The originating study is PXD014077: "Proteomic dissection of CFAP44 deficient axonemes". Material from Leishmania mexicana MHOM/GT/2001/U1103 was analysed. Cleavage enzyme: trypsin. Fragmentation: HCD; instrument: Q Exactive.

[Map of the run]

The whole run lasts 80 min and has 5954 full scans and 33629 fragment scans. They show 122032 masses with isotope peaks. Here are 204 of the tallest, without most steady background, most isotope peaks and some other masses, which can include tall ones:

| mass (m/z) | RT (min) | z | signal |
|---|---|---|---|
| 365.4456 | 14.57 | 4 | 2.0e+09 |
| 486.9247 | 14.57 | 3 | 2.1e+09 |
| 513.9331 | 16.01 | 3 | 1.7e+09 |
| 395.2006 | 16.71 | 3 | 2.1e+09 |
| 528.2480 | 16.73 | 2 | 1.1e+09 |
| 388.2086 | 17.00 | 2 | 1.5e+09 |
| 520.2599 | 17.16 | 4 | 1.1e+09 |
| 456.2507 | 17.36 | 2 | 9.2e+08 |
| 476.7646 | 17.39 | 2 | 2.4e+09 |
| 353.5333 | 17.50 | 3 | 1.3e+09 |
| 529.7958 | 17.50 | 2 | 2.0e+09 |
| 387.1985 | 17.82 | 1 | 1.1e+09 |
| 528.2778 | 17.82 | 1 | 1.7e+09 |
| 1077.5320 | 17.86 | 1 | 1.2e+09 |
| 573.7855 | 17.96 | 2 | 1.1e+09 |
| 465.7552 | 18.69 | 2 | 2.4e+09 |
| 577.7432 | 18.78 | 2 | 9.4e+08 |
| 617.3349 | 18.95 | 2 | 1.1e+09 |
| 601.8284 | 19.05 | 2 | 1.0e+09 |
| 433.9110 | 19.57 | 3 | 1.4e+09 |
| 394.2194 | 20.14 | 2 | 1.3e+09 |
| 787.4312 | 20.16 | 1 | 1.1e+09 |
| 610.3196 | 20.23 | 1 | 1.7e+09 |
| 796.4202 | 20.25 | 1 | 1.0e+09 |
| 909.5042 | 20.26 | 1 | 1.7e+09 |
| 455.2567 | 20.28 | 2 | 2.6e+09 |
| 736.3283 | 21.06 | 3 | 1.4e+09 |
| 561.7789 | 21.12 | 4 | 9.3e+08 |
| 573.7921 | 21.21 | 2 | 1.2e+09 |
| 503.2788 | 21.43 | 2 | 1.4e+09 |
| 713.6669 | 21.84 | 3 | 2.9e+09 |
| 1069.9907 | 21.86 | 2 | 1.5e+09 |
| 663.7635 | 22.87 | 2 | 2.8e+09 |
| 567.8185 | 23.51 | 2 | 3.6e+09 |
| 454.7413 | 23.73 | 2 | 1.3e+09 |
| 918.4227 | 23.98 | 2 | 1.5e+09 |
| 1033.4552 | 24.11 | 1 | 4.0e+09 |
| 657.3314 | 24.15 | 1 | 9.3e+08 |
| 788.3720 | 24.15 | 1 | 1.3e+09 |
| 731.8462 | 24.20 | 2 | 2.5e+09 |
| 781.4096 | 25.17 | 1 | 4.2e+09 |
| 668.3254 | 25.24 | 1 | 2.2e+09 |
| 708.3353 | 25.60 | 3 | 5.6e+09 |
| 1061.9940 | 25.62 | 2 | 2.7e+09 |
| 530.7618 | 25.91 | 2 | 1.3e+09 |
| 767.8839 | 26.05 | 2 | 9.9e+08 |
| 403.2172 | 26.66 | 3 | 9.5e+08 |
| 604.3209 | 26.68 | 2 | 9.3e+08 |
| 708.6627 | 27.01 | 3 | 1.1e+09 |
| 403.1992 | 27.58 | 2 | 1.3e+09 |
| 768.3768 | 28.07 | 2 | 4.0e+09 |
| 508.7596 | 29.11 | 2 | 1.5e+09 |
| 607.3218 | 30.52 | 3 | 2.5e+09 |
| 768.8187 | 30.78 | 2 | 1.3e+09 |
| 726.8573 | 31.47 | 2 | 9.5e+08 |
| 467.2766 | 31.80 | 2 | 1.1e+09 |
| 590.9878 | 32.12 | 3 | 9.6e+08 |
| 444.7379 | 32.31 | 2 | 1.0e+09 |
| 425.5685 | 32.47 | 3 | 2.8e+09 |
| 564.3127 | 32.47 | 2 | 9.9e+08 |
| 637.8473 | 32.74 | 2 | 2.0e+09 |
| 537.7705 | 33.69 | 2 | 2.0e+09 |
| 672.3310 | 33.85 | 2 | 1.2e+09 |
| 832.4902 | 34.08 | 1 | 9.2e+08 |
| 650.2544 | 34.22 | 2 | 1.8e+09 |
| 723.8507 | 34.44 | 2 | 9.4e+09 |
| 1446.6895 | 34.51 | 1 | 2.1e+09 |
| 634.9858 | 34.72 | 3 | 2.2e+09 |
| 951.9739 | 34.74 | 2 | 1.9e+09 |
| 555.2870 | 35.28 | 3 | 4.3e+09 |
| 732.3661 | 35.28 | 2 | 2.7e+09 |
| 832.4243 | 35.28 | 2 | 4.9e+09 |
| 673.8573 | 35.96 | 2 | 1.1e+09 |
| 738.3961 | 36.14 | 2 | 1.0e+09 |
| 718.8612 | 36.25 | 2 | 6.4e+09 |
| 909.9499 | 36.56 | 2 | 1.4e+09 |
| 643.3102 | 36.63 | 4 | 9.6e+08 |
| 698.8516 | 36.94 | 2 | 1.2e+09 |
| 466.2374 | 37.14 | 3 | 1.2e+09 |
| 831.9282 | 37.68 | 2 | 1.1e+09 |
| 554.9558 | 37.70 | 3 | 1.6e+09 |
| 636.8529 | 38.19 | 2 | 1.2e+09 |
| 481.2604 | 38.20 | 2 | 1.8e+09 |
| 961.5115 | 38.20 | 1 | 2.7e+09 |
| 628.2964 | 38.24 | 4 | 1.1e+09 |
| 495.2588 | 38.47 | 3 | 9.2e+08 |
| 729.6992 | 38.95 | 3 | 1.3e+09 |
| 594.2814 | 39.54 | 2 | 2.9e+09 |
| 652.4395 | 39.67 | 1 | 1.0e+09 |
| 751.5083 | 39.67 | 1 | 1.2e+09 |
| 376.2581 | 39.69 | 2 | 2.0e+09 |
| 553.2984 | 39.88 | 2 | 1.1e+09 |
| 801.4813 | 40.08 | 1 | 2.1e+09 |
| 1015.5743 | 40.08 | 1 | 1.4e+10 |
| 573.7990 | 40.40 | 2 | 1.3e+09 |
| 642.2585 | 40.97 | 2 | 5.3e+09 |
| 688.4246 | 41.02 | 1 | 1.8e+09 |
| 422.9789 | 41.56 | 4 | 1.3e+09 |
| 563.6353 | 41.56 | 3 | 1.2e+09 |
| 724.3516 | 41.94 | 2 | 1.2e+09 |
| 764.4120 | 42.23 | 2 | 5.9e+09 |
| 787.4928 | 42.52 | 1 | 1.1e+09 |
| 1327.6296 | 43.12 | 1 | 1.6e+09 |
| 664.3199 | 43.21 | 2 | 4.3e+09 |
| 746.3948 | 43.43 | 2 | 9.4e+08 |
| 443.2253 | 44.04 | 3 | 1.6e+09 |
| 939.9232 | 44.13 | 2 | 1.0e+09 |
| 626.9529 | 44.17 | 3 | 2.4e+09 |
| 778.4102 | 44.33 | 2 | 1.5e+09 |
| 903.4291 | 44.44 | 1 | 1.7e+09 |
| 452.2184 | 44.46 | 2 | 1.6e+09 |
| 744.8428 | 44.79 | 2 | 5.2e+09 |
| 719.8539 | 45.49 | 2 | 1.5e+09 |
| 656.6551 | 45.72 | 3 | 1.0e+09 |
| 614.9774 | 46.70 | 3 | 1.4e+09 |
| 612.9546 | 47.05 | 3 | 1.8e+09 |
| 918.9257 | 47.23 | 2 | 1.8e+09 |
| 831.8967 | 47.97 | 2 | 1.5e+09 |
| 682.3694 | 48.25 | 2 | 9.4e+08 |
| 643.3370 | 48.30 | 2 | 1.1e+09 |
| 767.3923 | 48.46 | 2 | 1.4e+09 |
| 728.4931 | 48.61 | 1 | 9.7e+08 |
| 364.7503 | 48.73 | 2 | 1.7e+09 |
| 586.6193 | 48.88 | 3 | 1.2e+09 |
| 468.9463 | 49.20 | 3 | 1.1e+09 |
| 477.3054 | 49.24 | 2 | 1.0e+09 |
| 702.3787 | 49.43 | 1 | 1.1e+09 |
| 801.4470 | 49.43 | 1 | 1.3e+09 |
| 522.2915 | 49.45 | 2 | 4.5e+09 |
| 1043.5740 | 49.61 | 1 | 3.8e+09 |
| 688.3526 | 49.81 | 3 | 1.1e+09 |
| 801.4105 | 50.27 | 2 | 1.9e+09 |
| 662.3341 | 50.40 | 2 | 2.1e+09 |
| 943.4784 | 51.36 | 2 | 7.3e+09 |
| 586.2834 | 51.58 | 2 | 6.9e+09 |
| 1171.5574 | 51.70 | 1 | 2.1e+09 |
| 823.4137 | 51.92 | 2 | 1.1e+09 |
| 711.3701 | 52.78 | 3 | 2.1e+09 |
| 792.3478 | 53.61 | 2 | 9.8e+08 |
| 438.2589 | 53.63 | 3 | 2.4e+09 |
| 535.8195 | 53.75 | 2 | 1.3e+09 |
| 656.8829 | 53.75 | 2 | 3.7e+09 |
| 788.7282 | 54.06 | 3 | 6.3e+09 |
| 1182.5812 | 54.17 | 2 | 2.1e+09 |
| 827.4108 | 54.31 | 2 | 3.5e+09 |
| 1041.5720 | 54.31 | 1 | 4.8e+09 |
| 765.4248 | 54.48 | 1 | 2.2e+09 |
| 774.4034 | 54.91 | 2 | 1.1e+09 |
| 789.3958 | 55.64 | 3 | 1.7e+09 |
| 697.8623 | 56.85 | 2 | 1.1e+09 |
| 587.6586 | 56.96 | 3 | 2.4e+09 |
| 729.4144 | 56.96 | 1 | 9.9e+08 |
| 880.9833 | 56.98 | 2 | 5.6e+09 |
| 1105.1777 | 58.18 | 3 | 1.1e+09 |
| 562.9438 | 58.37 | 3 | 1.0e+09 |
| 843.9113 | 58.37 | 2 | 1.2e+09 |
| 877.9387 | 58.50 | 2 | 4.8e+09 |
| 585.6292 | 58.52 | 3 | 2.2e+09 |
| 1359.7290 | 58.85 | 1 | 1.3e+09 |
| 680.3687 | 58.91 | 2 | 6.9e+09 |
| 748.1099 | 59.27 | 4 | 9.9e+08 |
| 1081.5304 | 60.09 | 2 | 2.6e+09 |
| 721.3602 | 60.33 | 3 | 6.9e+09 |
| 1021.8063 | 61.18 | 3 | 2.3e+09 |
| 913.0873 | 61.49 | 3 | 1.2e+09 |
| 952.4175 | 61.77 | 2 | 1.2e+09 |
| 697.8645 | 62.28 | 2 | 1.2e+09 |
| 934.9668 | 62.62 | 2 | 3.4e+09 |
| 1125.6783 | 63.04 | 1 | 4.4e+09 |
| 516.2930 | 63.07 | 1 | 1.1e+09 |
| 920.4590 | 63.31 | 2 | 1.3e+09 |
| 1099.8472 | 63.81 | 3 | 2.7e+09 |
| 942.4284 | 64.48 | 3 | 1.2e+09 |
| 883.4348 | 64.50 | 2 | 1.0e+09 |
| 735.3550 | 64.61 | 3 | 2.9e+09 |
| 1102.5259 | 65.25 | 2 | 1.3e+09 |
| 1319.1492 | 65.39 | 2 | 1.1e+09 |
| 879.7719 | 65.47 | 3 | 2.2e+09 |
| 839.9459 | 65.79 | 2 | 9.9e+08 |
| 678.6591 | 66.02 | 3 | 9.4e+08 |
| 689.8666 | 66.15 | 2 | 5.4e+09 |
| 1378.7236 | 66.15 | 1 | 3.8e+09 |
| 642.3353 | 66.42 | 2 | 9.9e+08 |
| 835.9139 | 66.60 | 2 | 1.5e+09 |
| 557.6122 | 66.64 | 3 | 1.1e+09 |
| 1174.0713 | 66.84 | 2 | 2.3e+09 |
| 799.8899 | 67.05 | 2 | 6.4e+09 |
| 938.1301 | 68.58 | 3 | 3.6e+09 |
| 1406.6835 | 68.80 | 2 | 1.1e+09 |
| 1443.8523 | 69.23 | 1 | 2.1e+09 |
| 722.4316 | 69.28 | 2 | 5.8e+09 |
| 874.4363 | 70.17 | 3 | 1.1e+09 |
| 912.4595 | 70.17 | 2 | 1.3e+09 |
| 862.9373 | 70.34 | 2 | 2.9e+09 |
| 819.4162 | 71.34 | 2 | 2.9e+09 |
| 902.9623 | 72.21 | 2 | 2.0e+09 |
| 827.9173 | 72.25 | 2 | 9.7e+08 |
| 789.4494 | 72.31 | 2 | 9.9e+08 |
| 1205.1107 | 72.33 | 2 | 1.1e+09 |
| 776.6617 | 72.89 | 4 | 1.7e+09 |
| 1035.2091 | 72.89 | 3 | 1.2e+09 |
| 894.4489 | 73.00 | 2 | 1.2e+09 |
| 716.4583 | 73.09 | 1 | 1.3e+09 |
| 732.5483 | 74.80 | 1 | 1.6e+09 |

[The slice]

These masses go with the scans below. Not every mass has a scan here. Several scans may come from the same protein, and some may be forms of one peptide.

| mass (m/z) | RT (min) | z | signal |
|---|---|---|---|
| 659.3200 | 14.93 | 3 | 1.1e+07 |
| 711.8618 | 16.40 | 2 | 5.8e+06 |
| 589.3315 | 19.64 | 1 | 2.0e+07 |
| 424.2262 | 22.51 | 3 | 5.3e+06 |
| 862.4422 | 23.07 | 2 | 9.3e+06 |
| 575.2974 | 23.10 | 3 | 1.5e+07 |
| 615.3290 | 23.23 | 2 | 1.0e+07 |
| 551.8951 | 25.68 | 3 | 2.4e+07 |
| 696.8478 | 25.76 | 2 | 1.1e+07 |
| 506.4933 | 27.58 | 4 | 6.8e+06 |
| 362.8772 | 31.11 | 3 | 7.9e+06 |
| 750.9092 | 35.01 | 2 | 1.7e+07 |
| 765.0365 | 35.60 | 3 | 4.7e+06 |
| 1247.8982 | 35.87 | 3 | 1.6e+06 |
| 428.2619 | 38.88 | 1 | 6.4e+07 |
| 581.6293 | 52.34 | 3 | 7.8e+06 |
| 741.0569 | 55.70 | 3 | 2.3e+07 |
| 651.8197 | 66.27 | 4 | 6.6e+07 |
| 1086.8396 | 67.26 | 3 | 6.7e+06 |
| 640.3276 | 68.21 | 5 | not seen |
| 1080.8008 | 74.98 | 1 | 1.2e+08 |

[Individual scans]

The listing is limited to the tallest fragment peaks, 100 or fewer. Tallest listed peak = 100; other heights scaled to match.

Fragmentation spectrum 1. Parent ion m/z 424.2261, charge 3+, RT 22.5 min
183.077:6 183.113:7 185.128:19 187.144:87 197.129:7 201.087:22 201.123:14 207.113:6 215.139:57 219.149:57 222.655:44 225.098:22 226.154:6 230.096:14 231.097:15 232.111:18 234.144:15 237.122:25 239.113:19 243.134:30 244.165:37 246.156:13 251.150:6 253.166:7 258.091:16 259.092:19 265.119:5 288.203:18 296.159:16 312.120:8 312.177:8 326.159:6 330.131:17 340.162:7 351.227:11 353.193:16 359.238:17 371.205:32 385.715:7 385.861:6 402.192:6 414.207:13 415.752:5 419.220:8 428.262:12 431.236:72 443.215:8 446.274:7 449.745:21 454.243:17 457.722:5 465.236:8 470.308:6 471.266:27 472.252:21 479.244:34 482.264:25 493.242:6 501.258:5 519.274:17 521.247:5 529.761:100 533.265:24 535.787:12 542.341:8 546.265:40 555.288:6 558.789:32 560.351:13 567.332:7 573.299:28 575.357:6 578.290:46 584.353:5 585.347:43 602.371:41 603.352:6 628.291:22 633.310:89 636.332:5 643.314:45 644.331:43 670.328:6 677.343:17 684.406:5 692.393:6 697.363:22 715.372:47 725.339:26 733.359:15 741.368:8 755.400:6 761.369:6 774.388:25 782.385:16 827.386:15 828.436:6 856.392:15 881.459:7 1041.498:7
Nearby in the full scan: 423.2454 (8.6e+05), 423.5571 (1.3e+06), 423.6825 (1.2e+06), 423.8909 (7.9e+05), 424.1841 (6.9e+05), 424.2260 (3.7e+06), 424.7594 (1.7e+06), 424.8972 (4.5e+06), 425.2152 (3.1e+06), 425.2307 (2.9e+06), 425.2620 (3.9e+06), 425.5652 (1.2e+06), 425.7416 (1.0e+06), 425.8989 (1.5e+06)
Best match: LEEALAATTHSK (99%)
Source protein: Plectin (LMXM_21_0825, E9AV52)
Fragment assignments:
y2 +SK	234.144
y3 +H	371.205
y4 +T	472.252
y5 +T	573.299
y6 +A	644.331
y7 +A	715.372
b2 +LE	243.134
b4 +EA	443.215
b10^2	519.274
y3-18	353.193
y4-18	454.243
y5-18	555.288
y7-18	697.363
a2	215.139
Probable second peptide in the scan: LDAIDAHSAEAR/3 at m/z 423.55, with y2 246.156, y5 533.265, y6 670.328, y7 741.368, y8 856.392

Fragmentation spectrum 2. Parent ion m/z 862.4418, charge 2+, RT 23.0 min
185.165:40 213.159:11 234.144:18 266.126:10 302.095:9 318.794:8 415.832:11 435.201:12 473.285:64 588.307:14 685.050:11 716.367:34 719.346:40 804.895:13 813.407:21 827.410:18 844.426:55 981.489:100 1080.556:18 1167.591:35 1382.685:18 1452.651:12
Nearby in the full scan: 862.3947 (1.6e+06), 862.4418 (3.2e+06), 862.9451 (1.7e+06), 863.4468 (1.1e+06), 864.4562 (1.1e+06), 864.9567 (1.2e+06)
Best match: VLENTSVHQQDALNR (99%)
Source protein: Plectin (LMXM_21_0825, E9AV52)
Fragment assignments:
y4	473.285
y5 +D	588.307
y6 +Q	716.367
y7 +Q	844.426
y8 +H	981.489
y9 +V	1080.556
y10 +S	1167.591
y12 +NT	1382.685
b2 +VL	213.159
y7-17	827.410
a2	185.165
internal-HQ	266.126

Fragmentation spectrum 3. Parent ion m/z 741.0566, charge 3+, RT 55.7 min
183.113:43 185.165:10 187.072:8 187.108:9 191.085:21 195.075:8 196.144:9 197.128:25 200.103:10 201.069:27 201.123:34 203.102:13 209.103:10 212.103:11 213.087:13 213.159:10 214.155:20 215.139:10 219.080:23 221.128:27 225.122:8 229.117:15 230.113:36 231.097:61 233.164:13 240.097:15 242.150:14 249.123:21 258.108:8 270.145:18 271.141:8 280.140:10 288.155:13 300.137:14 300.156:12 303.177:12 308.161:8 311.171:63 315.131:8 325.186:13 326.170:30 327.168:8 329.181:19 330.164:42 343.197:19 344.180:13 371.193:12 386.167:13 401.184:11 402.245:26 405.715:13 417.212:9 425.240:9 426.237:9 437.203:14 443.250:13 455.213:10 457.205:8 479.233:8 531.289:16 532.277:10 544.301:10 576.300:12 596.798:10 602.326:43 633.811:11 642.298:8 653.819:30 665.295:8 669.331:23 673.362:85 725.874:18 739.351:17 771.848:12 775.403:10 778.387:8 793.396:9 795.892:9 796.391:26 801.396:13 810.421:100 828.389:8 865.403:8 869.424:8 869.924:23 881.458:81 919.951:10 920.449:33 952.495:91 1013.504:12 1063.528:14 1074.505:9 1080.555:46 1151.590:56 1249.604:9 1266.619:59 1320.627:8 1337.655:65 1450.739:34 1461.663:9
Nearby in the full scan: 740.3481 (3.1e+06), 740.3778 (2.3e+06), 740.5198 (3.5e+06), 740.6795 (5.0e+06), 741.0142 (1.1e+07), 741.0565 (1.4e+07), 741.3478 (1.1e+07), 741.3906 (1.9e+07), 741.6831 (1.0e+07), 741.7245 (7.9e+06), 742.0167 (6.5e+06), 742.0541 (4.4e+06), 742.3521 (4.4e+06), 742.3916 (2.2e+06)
Best match: VTQLTEVLADAQAAHAAEVQR (99%)
Source protein: Plectin (LMXM_21_0825, E9AV52)
Fragment assignments:
y2 +QR	303.177
y3 +V	402.245
y4 +E	531.289
y5 +A	602.326
y6 +A	673.362
y7 +H	810.421
y7^2	405.715
y8 +A	881.458
y9 +A	952.495
y10 +Q	1080.555
y11 +A	1151.590
y11^2	576.300
y12 +D	1266.619
y12^2	633.811
y13 +A	1337.655
y13^2	669.331
y14 +L	1450.739
y14^2	725.874
y15^2 +V	775.403
b2 +VT	201.123
b3 +Q	329.181
y7-17	793.396
y10-17	1063.528
y13-17	1320.627
b2-18	183.113
b3-18	311.171
b4-17	425.240
internal-VL-28	185.165
internal-AD	187.072
internal-LT-18	197.128
internal-AQ	200.103
internal-TE-28	203.102
internal-AH	209.103
internal-TQ-18	212.103
internal-TE-18	213.087
internal-VL	213.159
internal-QL-28	214.155
internal-LT	215.139
internal-EV	229.117
internal-TQ	230.113
internal-TE	231.097
internal-QL	242.150
internal-ADA	258.108
internal-AQA	271.141
internal-AAH	280.140
internal-LAD	300.156
internal-DAQ	315.131
internal-TQL-18	325.186
internal-LTE-18	326.170
internal-TEV	330.164
internal-TQL	343.197
internal-LTE	344.180
internal-LADA	371.193
internal-ADAQ	386.167
internal-LTEV	443.250

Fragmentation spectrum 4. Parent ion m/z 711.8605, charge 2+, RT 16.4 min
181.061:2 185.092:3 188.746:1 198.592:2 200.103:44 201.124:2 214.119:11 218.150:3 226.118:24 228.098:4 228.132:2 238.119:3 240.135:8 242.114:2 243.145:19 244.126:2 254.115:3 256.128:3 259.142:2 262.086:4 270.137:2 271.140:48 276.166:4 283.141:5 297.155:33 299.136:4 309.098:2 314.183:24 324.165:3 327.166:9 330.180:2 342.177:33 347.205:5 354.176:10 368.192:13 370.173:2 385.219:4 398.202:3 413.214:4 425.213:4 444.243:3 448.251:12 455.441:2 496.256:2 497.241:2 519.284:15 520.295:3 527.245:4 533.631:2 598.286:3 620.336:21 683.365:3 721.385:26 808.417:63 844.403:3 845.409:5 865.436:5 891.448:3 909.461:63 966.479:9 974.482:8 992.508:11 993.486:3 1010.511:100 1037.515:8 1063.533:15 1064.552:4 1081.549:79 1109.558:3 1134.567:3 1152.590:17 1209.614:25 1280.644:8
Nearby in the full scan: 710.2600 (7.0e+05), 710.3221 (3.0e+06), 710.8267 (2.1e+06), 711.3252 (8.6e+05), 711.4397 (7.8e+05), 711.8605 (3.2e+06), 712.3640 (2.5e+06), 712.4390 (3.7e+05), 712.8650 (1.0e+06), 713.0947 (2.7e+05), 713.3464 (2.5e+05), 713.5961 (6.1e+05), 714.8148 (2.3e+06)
Best match: AAAGAATTSTTATATR (99%)
Source protein: Replication factor C, subunit 1 (LMXM_24_0990, E9AWU0)
Fragment assignments:
y2 +TR	276.166
y3 +A	347.205
y4 +T	448.251
y5 +A	519.284
y6 +T	620.336
y7 +T	721.385
y8 +S	808.417
y9 +T	909.461
y10 +T	1010.511
y11 +A	1081.549
y12 +A	1152.590
y13 +G	1209.614
y14 +A	1280.644
b3 +AAA	214.119
b4 +G	271.140
b5 +A	342.177
b6 +A	413.214
y2-17	259.142
y3-17	330.180
y9-18	891.448
y10-18	992.508
y10-17	993.486
y10-17^2	497.241
y11-18	1063.533
y12-18	1134.567
b5-18	324.165
b7-18	496.256
a4	243.145
a5	314.183
a6	385.219
internal-AAG	200.103

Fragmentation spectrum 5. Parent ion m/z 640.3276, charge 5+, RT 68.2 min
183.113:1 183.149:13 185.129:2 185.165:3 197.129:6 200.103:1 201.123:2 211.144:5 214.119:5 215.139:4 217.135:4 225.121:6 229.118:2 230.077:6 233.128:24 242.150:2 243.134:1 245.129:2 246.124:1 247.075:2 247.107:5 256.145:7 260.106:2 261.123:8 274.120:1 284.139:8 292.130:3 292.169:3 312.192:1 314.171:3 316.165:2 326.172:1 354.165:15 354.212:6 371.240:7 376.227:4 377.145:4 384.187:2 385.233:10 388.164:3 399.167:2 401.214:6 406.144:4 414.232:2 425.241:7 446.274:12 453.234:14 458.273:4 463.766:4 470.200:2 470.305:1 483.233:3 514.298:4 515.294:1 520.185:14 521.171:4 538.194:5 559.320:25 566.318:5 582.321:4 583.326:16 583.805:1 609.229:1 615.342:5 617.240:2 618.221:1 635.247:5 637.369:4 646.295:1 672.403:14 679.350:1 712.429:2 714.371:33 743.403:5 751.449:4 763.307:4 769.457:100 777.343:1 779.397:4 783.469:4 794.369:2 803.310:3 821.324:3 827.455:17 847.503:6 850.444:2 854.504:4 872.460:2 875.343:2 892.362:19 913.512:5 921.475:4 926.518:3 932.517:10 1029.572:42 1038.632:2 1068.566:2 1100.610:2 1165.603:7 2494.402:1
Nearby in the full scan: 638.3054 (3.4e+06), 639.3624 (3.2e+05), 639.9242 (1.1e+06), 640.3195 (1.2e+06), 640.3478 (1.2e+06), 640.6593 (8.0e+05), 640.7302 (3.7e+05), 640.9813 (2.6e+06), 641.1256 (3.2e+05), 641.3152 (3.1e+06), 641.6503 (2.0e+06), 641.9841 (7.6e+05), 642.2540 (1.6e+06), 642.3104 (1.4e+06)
Best match: no reliable match
A peptide near this m/z would explain some peaks: QYMDPWAPYPLTSPVR/3 at m/z 640.98, with b2 292.130, y3 371.240, y4 458.273, b4 538.194, y5 559.320, b5 635.247, y6 672.403, y7 769.457, b6 821.324, b7 892.362, y8 932.517, y9 1029.572, y10 1100.610

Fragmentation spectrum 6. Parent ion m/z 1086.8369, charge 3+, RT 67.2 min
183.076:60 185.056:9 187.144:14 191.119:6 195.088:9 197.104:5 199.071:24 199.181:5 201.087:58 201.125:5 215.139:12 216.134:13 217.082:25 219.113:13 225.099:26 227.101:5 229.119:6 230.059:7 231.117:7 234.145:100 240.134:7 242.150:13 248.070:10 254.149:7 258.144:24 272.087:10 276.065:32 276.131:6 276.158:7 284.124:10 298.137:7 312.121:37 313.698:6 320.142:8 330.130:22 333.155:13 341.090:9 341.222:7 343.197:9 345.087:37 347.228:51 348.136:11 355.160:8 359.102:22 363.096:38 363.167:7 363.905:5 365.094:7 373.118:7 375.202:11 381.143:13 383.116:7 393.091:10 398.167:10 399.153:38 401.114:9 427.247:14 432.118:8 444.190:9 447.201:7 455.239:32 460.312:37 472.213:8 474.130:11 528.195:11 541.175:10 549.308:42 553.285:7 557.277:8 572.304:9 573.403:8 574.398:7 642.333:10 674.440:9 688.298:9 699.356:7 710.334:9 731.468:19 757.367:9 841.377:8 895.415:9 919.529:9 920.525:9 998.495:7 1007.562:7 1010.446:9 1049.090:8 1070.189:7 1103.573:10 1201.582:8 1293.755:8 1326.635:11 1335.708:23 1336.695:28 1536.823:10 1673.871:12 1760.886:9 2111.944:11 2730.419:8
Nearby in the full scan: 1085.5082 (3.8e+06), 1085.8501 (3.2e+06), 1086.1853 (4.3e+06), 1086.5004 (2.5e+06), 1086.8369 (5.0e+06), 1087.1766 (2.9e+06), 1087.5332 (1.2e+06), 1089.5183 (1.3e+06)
Best match: none found

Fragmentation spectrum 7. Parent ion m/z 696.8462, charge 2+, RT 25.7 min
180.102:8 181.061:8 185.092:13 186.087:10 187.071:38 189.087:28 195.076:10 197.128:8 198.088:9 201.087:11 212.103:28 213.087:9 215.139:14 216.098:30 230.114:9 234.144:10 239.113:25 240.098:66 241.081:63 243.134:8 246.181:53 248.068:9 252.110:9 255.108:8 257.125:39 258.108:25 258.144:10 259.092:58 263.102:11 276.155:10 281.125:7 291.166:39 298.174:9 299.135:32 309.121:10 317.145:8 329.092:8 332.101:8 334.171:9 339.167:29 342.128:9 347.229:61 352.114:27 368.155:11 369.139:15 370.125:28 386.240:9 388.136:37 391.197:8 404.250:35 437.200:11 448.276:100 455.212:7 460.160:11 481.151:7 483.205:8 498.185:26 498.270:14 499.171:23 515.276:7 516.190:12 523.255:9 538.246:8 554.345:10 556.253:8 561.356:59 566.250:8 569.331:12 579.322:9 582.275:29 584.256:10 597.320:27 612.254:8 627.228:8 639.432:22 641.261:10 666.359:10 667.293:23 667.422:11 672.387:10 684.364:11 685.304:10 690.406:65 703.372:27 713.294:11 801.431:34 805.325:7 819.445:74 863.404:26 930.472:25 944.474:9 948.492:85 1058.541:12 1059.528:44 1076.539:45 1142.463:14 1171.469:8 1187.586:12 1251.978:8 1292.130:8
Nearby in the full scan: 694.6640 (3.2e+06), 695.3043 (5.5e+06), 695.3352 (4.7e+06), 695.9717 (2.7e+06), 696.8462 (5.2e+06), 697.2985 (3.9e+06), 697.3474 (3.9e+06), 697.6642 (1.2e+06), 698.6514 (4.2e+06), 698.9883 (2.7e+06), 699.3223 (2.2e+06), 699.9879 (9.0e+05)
Best match: TSQQEEELTTVK (99%)
Source protein: Plectin (LMXM_21_0825, E9AV52)
Fragment assignments:
y2 +VK	246.181
y3 +T	347.229
y4 +T	448.276
y5 +L	561.356
y6 +E	690.406
y7 +E	819.445
y8 +E	948.492
y9 +Q	1076.539
b2 +TS	189.087
b3 +Q	317.145
y6-18	672.387
y7-18	801.431
y8-18	930.472
y9-18	1058.541
y9-17	1059.528
y10-17	1187.586
b3-18	299.135
internal-EEE-18	370.125
internal-EEE	388.136
internal-QEEE	516.190

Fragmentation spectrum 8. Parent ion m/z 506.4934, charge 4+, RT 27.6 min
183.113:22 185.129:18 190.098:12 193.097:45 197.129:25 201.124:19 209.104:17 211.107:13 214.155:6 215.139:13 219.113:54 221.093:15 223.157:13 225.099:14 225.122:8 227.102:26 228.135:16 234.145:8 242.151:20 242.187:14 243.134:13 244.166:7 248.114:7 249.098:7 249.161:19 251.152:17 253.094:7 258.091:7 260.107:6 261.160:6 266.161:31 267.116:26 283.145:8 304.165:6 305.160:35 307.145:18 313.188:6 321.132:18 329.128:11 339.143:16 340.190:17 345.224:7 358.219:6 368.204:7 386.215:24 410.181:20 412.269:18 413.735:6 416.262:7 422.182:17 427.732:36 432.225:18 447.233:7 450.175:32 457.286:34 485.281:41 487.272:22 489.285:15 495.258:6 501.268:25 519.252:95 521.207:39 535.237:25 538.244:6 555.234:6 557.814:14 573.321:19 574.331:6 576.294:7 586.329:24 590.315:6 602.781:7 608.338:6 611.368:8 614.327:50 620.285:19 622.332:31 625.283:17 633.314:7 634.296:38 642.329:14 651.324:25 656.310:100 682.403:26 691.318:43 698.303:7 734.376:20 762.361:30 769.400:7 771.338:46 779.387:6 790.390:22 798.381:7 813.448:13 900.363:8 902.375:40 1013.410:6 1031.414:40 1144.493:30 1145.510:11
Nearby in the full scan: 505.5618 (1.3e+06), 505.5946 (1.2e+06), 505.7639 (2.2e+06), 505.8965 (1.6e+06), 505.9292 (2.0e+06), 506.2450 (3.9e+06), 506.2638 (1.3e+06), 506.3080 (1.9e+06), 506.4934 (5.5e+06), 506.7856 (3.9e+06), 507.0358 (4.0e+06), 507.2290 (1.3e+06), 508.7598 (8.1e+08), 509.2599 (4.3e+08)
Best match: VQSNHALQLEMDHSQER isolated at M+1 (98%)
Source protein: Plectin (LMXM_21_0825, E9AV52)
Fragment assignments:
y2 +ER	304.165
y3 +Q	432.225
y4 +S	519.252
y5 +H	656.310
y6 +D	771.338
y7 +M	902.375
y8 +E	1031.414
y9 +L	1144.493
b2 +VQ	228.135
y8-18	1013.410
b2-17	211.107
b6-17	620.285
b9-18^2	487.272
internal-ALQ	313.188
internal-SNH-18	321.132
internal-SNH	339.143

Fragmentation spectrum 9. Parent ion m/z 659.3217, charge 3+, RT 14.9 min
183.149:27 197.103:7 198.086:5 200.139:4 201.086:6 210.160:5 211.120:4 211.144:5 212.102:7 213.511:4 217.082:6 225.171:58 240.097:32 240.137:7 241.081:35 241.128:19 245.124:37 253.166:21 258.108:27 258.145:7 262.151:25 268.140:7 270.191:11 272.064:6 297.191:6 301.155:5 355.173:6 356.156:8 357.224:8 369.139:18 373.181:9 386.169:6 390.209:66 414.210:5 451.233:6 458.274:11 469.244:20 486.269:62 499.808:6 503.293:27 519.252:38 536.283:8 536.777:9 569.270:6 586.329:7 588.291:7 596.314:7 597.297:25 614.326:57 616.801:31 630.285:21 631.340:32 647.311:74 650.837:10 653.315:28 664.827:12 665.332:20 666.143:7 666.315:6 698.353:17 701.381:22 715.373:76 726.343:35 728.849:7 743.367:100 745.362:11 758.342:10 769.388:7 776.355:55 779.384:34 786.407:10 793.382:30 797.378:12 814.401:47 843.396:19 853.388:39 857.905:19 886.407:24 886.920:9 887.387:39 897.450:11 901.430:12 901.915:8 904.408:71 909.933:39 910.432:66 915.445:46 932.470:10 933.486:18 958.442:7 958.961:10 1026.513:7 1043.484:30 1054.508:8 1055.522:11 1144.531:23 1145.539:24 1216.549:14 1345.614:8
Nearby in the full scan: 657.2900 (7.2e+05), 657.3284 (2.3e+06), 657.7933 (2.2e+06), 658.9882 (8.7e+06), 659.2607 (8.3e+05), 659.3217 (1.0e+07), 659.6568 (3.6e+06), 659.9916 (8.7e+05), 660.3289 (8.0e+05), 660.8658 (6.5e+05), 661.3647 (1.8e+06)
Best match: RLSEQEATRQEQEQSR isolated at M+1 (99%)
Source protein: Plectin (LMXM_21_0825, E9AV52)
Fragment assignments:
y2 +SR	262.151
y3 +Q	390.209
y4 +E	519.252
y5 +Q	647.311
y6 +E	776.355
y7 +Q	904.408
y10^2 +ATR	616.801
y12^2 +QE	745.362
y14^2 +SE	853.388
y15^2 +L	909.933
b2 +RL	270.191
b3 +S	357.224
b4 +E	486.269
b5 +Q	614.326
b6 +E	743.367
b7 +A	814.401
b8 +T	915.445
b9^2 +R	536.283
b11^2 +QE	664.827
b12^2 +Q	728.849
b13^2 +E	793.382
y2-17	245.124
y3-17	373.181
y5-17	630.285
y6-18	758.342
y7-18	886.407
y7-17	887.387
y8-17	1043.484
y9-17	1144.531
y15-17^2	901.430
b2-17	253.166
b4-17	469.244
b5-18	596.314
b5-17	597.297
b6-17	726.343
b7-17	797.378
b8-18	897.450
a4	458.274
a5	586.329
a6	715.373
a7	786.407
precursor-17^3	653.315
internal-EA	201.086
internal-SE	217.082
internal-EQ-18	240.097
internal-EQ	258.108
internal-QEQ	386.169
internal-RQE	414.210
b11^2 iso1	665.332
y15^2 iso1	910.432
y9-17 iso1	1145.539

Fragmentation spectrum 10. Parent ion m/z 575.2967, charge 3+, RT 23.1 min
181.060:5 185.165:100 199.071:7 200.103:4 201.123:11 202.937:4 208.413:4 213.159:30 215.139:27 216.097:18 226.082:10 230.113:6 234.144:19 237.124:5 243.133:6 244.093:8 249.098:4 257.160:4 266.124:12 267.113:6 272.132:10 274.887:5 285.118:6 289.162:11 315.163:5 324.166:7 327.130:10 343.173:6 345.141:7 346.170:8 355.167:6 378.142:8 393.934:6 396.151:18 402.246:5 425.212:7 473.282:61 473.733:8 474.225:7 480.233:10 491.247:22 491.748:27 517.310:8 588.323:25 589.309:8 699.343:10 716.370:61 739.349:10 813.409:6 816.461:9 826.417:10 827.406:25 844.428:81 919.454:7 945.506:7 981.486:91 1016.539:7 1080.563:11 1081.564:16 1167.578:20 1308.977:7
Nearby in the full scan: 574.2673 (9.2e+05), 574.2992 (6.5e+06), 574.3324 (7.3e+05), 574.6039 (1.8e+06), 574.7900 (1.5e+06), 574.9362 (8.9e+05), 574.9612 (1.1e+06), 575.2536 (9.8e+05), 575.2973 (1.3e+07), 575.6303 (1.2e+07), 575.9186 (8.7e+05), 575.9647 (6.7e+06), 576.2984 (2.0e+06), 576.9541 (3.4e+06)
Same neutral mass as scan 2, in a different charge state and at about the same time. Shared peaks include scan 2's b2, y4, y6, y7, y8, y9 and y10.
Best match: VLENTSVHQQDALNR (99%)
Source protein: Plectin (LMXM_21_0825, E9AV52)
Fragment assignments:
y2 +NR	289.162
y3 +L	402.246
y4 +A	473.282
y6 +QD	716.370
y7 +Q	844.428
y8 +H	981.486
y8^2	491.247
y9 +V	1080.563
y10 +S	1167.578
b2 +VL	213.159
y2-17	272.132
y6-17	699.343
y7-18	826.417
y7-17	827.406
a2	185.165
internal-LE-28	215.139
internal-NT	216.097
internal-EN-18	226.082
internal-LE	243.133
internal-EN	244.093
internal-HQ	266.124
internal-SVH	324.166
internal-ENT-18	327.130
internal-ENT	345.141
internal-TSVH	425.212
y8^2 iso1	491.748

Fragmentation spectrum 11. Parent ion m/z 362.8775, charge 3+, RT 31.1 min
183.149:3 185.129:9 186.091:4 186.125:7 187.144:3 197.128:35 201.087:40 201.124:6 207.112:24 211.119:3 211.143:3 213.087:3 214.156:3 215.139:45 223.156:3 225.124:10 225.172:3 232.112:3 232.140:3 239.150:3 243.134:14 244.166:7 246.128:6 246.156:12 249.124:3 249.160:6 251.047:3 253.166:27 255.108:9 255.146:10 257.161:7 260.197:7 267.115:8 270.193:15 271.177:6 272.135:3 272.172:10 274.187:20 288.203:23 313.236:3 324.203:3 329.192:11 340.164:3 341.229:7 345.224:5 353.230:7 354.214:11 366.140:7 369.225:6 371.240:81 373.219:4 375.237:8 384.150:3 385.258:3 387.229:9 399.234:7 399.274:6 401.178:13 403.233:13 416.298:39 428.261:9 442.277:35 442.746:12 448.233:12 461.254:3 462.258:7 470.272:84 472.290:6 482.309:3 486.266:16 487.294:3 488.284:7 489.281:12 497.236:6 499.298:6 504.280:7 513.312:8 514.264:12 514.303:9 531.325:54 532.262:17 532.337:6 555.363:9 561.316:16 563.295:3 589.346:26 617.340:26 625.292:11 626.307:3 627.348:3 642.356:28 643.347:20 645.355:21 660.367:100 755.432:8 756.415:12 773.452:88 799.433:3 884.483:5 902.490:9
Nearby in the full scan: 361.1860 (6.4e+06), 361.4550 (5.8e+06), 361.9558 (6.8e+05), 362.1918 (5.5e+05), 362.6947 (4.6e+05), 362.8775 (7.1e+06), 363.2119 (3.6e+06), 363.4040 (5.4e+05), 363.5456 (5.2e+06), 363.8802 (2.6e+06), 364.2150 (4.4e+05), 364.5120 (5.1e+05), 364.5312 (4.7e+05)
Best match: IAELEDRLK (99%)
Source protein: Plectin (LMXM_21_0825, E9AV52)
Fragment assignments:
y2 +LK	260.197
y3 +R	416.298
y4 +D	531.325
y5 +E	660.367
y6 +L	773.452
y6^2	387.229
y7 +E	902.490
b2 +IA	185.129
y3-17	399.274
y4-18	513.312
y4-17	514.303
y4-18^2	257.161
y5-18	642.356
y5-17	643.347
y7-18	884.483
y7-18^2	442.746
internal-EDR	401.178
internal-LEDR	514.264
Probable second peptide in the scan: IRAEFTPVR/3 at m/z 363.55, with b2 270.193, y2 274.187, b3 341.229, y3 371.240, b4 470.272, y4 472.290, b5 617.340

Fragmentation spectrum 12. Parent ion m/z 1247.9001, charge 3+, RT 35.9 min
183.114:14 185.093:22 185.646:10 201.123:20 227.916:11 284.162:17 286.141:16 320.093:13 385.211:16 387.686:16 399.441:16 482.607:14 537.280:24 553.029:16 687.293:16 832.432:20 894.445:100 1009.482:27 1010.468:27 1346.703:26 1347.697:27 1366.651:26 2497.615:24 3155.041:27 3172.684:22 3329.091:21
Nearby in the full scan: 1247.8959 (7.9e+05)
Best match: unidentified

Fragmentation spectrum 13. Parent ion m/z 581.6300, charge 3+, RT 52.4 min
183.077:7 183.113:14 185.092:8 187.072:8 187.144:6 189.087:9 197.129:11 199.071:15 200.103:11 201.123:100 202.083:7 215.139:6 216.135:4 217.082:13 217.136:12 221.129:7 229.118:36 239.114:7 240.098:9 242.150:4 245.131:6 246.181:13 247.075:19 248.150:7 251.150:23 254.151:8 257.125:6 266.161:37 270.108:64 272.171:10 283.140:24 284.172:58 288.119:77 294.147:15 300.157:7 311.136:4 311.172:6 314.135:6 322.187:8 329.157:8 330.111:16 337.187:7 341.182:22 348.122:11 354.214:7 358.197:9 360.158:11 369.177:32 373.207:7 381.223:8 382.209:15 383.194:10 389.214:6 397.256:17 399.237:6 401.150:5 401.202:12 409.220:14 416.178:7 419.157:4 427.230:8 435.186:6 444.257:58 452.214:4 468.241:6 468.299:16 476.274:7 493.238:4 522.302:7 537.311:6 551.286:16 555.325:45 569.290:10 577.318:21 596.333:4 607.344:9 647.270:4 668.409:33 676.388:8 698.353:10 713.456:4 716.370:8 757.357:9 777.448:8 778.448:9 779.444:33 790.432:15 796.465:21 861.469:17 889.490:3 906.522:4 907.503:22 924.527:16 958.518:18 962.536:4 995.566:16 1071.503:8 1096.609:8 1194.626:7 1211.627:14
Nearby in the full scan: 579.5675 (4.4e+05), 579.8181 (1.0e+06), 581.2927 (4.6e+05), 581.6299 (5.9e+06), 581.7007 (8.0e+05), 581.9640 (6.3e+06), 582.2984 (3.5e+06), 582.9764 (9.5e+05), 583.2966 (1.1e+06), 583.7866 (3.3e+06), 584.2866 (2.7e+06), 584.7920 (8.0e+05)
Best match: TADLMDTAQQLSALHK (95%)
Source protein: Plectin (LMXM_21_0825, E9AV52)
Fragment assignments:
y2 +HK	284.172
y3 +L	397.256
y5 +SA	555.325
y6 +L	668.409
y7 +Q	796.465
y8 +Q	924.527
y9 +A	995.566
y10 +T	1096.609
y11 +D	1211.627
b3 +TAD	288.119
b4 +L	401.202
b6 +MD	647.270
y2-18	266.161
y5-18	537.311
y7-18	778.448
y7-17	779.444
y8-18	906.522
y8-17	907.503
b3-18	270.108
b4-18	383.194
a4	373.207
internal-ADL	300.157
internal-ALH	322.187
internal-MDT-18	330.111
internal-MDT	348.122
internal-DLM	360.158
internal-SALH	409.220
internal-DTAQ	416.178
internal-MDTA	419.157

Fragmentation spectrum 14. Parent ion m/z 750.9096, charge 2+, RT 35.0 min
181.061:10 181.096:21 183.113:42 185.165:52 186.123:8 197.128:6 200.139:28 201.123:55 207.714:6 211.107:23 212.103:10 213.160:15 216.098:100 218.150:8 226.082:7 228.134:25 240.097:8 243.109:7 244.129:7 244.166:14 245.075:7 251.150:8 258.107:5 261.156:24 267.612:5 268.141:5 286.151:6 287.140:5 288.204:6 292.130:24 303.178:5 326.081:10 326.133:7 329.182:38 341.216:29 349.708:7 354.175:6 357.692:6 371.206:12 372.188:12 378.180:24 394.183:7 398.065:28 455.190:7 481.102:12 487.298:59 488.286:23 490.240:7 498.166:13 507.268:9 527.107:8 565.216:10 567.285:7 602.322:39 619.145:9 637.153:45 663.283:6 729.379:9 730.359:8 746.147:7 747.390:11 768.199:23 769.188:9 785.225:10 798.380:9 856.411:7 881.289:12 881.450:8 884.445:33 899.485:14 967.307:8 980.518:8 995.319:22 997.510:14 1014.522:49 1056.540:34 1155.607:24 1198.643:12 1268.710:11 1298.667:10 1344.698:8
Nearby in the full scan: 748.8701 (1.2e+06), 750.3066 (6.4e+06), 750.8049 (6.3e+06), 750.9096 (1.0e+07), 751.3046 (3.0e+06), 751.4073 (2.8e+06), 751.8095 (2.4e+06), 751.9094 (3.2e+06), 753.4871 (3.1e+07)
Best match: SQLVTVRDDLAQR (85%)
Source protein: Plectin (LMXM_21_0825, E9AV52)
Fragment assignments:
y2 +QR	303.178
y4 +LA	487.298
y5 +D	602.322
b2 +SQ	216.098
b3 +L	329.182
b9	1014.522
b11 +LA	1198.643
y2-17	286.151
y9-17	1056.540
y10-17	1155.607
internal-QLV	341.216
internal-VRD	371.206

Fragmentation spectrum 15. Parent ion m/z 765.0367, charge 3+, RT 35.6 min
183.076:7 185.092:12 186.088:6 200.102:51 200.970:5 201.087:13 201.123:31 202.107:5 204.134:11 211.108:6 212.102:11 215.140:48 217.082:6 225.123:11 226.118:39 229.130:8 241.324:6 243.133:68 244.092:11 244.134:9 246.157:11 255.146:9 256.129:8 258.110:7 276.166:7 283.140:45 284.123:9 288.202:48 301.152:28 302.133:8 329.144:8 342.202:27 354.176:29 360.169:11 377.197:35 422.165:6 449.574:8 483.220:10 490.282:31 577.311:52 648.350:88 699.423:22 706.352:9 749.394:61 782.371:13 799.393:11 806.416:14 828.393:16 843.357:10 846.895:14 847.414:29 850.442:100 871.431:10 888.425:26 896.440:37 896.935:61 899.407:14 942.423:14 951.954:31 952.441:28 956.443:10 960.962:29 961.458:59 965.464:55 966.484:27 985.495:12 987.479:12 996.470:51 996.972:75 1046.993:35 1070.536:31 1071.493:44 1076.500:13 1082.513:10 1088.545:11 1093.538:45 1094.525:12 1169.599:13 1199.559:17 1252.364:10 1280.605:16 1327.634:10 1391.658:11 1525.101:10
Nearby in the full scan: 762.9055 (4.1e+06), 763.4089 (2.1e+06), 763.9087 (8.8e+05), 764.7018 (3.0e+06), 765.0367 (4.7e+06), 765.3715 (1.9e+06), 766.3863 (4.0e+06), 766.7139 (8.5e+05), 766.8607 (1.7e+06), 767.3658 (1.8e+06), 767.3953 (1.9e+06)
Best match: GAATAEVERQGEQDTTASLMAR isolated at M+1 (99%)
Source protein: Plectin (LMXM_21_0825, E9AV52)
Fragment assignments:
y2 +AR	246.157
y3 +M	377.197
y4 +L	490.282
y5 +S	577.311
y6 +A	648.350
y7 +T	749.394
y8 +T	850.442
y9 +D	965.464
y10 +Q	1093.538
y14^2	782.371
y15^2 +E	846.895
y16^2 +V	896.440
y17^2 +E	960.962
y18^2 +A	996.470
y19^2 +T	1046.993
y20^2 +A	1082.513
b3 +GAA	200.102
b4 +T	301.152
b11	1070.536
b12 +E	1199.559
b13 +Q	1327.634
y2-17	229.130
y3-17	360.169
y10-17	1076.500
y17-18^2	951.954
y17-17^2	952.441
y18-18^2	987.479
b4-18	283.140
b5-18	354.176
b6-18	483.220
internal-AE-18	183.076
internal-QG	186.088
internal-AE	201.087
internal-SL	201.123
internal-DT	217.082
internal-QD	244.092
internal-EQ	258.110
internal-TAE-18	284.123
internal-TAE	302.133
y16^2 iso1	896.935
y17^2 iso1	961.458
y18^2 iso1	996.972

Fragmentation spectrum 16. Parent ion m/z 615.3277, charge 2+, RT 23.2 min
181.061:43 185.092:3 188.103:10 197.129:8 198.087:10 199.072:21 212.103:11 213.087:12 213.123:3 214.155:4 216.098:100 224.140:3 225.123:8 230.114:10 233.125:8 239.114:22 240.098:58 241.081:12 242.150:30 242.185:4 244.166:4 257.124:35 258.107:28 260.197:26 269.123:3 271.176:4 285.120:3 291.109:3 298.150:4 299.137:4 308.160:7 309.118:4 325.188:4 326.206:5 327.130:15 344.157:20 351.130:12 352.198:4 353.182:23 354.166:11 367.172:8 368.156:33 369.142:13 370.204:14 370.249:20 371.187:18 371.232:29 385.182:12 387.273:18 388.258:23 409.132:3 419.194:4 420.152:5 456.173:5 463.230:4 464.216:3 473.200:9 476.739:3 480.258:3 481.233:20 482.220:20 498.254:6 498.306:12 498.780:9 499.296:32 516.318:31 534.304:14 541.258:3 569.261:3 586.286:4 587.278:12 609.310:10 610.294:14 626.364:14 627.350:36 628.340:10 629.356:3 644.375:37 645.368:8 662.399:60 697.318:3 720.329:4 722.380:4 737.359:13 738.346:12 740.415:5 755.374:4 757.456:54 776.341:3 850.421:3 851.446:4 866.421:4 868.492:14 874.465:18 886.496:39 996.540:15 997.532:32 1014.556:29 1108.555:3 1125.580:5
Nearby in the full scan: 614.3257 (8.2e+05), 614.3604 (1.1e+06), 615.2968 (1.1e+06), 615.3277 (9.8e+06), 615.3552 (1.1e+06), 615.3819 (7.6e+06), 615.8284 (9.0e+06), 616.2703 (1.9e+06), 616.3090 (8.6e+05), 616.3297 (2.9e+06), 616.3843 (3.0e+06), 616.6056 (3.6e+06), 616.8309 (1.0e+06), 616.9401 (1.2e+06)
Best match: SQQELQQQLK (99%)
Source protein: Plectin (LMXM_21_0825, E9AV52)
Fragment assignments:
y2 +LK	260.197
y3 +Q	388.258
y4 +Q	516.318
y5 +Q	644.375
y6 +L	757.456
y7 +E	886.496
y8 +Q	1014.556
b2 +SQ	216.098
b3 +Q	344.157
b4 +E	473.200
b5 +L	586.286
y2-18	242.185
y3-17	371.232
y4-18	498.306
y4-17	499.296
y5-17	627.350
y7-18	868.492
y8-18	996.540
y8-17	997.532
y8-18^2	498.780
y9-17	1125.580
b2-18	198.087
b2-17	199.072
b3-17	327.130
b4-17	456.173
b5-17	569.261
b6-17	697.318
a2	188.103
internal-LQ-28	214.155
internal-QE-28	230.114
internal-QE-18	240.098
internal-LQ	242.150
internal-QQ	257.124
internal-QE	258.107
internal-QQQ	385.182

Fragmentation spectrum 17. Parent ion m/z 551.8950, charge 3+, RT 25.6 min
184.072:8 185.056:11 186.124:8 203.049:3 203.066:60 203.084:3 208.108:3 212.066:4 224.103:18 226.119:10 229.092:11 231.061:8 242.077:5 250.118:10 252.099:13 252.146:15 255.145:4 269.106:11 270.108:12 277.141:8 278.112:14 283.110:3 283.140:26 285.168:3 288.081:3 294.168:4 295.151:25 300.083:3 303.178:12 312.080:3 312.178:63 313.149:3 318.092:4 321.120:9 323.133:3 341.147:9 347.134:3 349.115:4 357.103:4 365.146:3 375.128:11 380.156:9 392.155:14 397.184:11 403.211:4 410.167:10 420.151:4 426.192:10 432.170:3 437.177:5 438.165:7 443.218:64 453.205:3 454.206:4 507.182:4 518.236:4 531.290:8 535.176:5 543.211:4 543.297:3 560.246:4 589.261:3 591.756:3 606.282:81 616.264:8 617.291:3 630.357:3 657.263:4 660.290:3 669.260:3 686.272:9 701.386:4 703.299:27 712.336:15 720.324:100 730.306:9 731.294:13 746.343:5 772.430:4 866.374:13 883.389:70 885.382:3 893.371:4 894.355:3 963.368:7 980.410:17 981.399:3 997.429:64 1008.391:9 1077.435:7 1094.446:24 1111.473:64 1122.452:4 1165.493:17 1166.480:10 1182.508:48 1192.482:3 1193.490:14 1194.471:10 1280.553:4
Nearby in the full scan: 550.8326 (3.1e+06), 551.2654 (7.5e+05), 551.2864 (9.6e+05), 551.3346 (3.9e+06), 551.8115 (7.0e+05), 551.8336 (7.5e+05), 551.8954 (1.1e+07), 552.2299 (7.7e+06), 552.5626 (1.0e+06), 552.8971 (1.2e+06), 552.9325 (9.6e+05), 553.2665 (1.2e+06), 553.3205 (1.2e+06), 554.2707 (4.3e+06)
Best match: unknown

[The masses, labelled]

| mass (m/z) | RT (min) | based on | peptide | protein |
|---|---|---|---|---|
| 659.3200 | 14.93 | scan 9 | RLSEQEATRQEQEQSR isolated at M+1 | Plectin (E9AV52) |
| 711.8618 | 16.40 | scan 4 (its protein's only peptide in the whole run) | AAAGAATTSTTATATR | Replication factor C, subunit 1 (E9AWU0) (rests on one peptide) |
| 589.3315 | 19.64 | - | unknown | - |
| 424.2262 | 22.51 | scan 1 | LEEALAATTHSK | Plectin (E9AV52) |
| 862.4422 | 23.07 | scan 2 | VLENTSVHQQDALNR | Plectin (E9AV52) |
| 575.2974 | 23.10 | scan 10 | VLENTSVHQQDALNR | Plectin (E9AV52) |
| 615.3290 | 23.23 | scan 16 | SQQELQQQLK | Plectin (E9AV52) |
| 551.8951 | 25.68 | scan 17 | unknown | - |
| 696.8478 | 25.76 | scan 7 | TSQQEEELTTVK | Plectin (E9AV52) |
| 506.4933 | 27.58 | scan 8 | VQSNHALQLEMDHSQER isolated at M+1 | Plectin (E9AV52) |
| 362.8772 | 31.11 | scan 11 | IAELEDRLK | Plectin (E9AV52) |
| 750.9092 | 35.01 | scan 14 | SQLVTVRDDLAQR | Plectin (E9AV52) |
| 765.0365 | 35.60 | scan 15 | GAATAEVERQGEQDTTASLMAR isolated at M+1 | Plectin (E9AV52) |
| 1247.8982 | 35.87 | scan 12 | unknown | - |
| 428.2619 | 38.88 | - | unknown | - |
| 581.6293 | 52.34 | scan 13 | TADLMDTAQQLSALHK | Plectin (E9AV52) |
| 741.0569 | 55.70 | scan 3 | VTQLTEVLADAQAAHAAEVQR | Plectin (E9AV52) |
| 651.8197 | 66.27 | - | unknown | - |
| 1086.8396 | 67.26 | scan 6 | unknown | - |
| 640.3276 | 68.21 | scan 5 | unknown | - |
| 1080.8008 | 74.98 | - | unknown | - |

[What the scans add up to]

- Scans 1, 2, 3, 7, 8, 9, 10, 11, 13, 14, 15 and 16: 11 peptides of Plectin (LMXM_21_0825, E9AV52). These scans cover residues 1457-1465, 1503-1545, 1639-1654, 1907-1916, 2018-2047, 2321-2336, 2398-2409, 2661-2675 and 2768-2779 of its 3322 residues.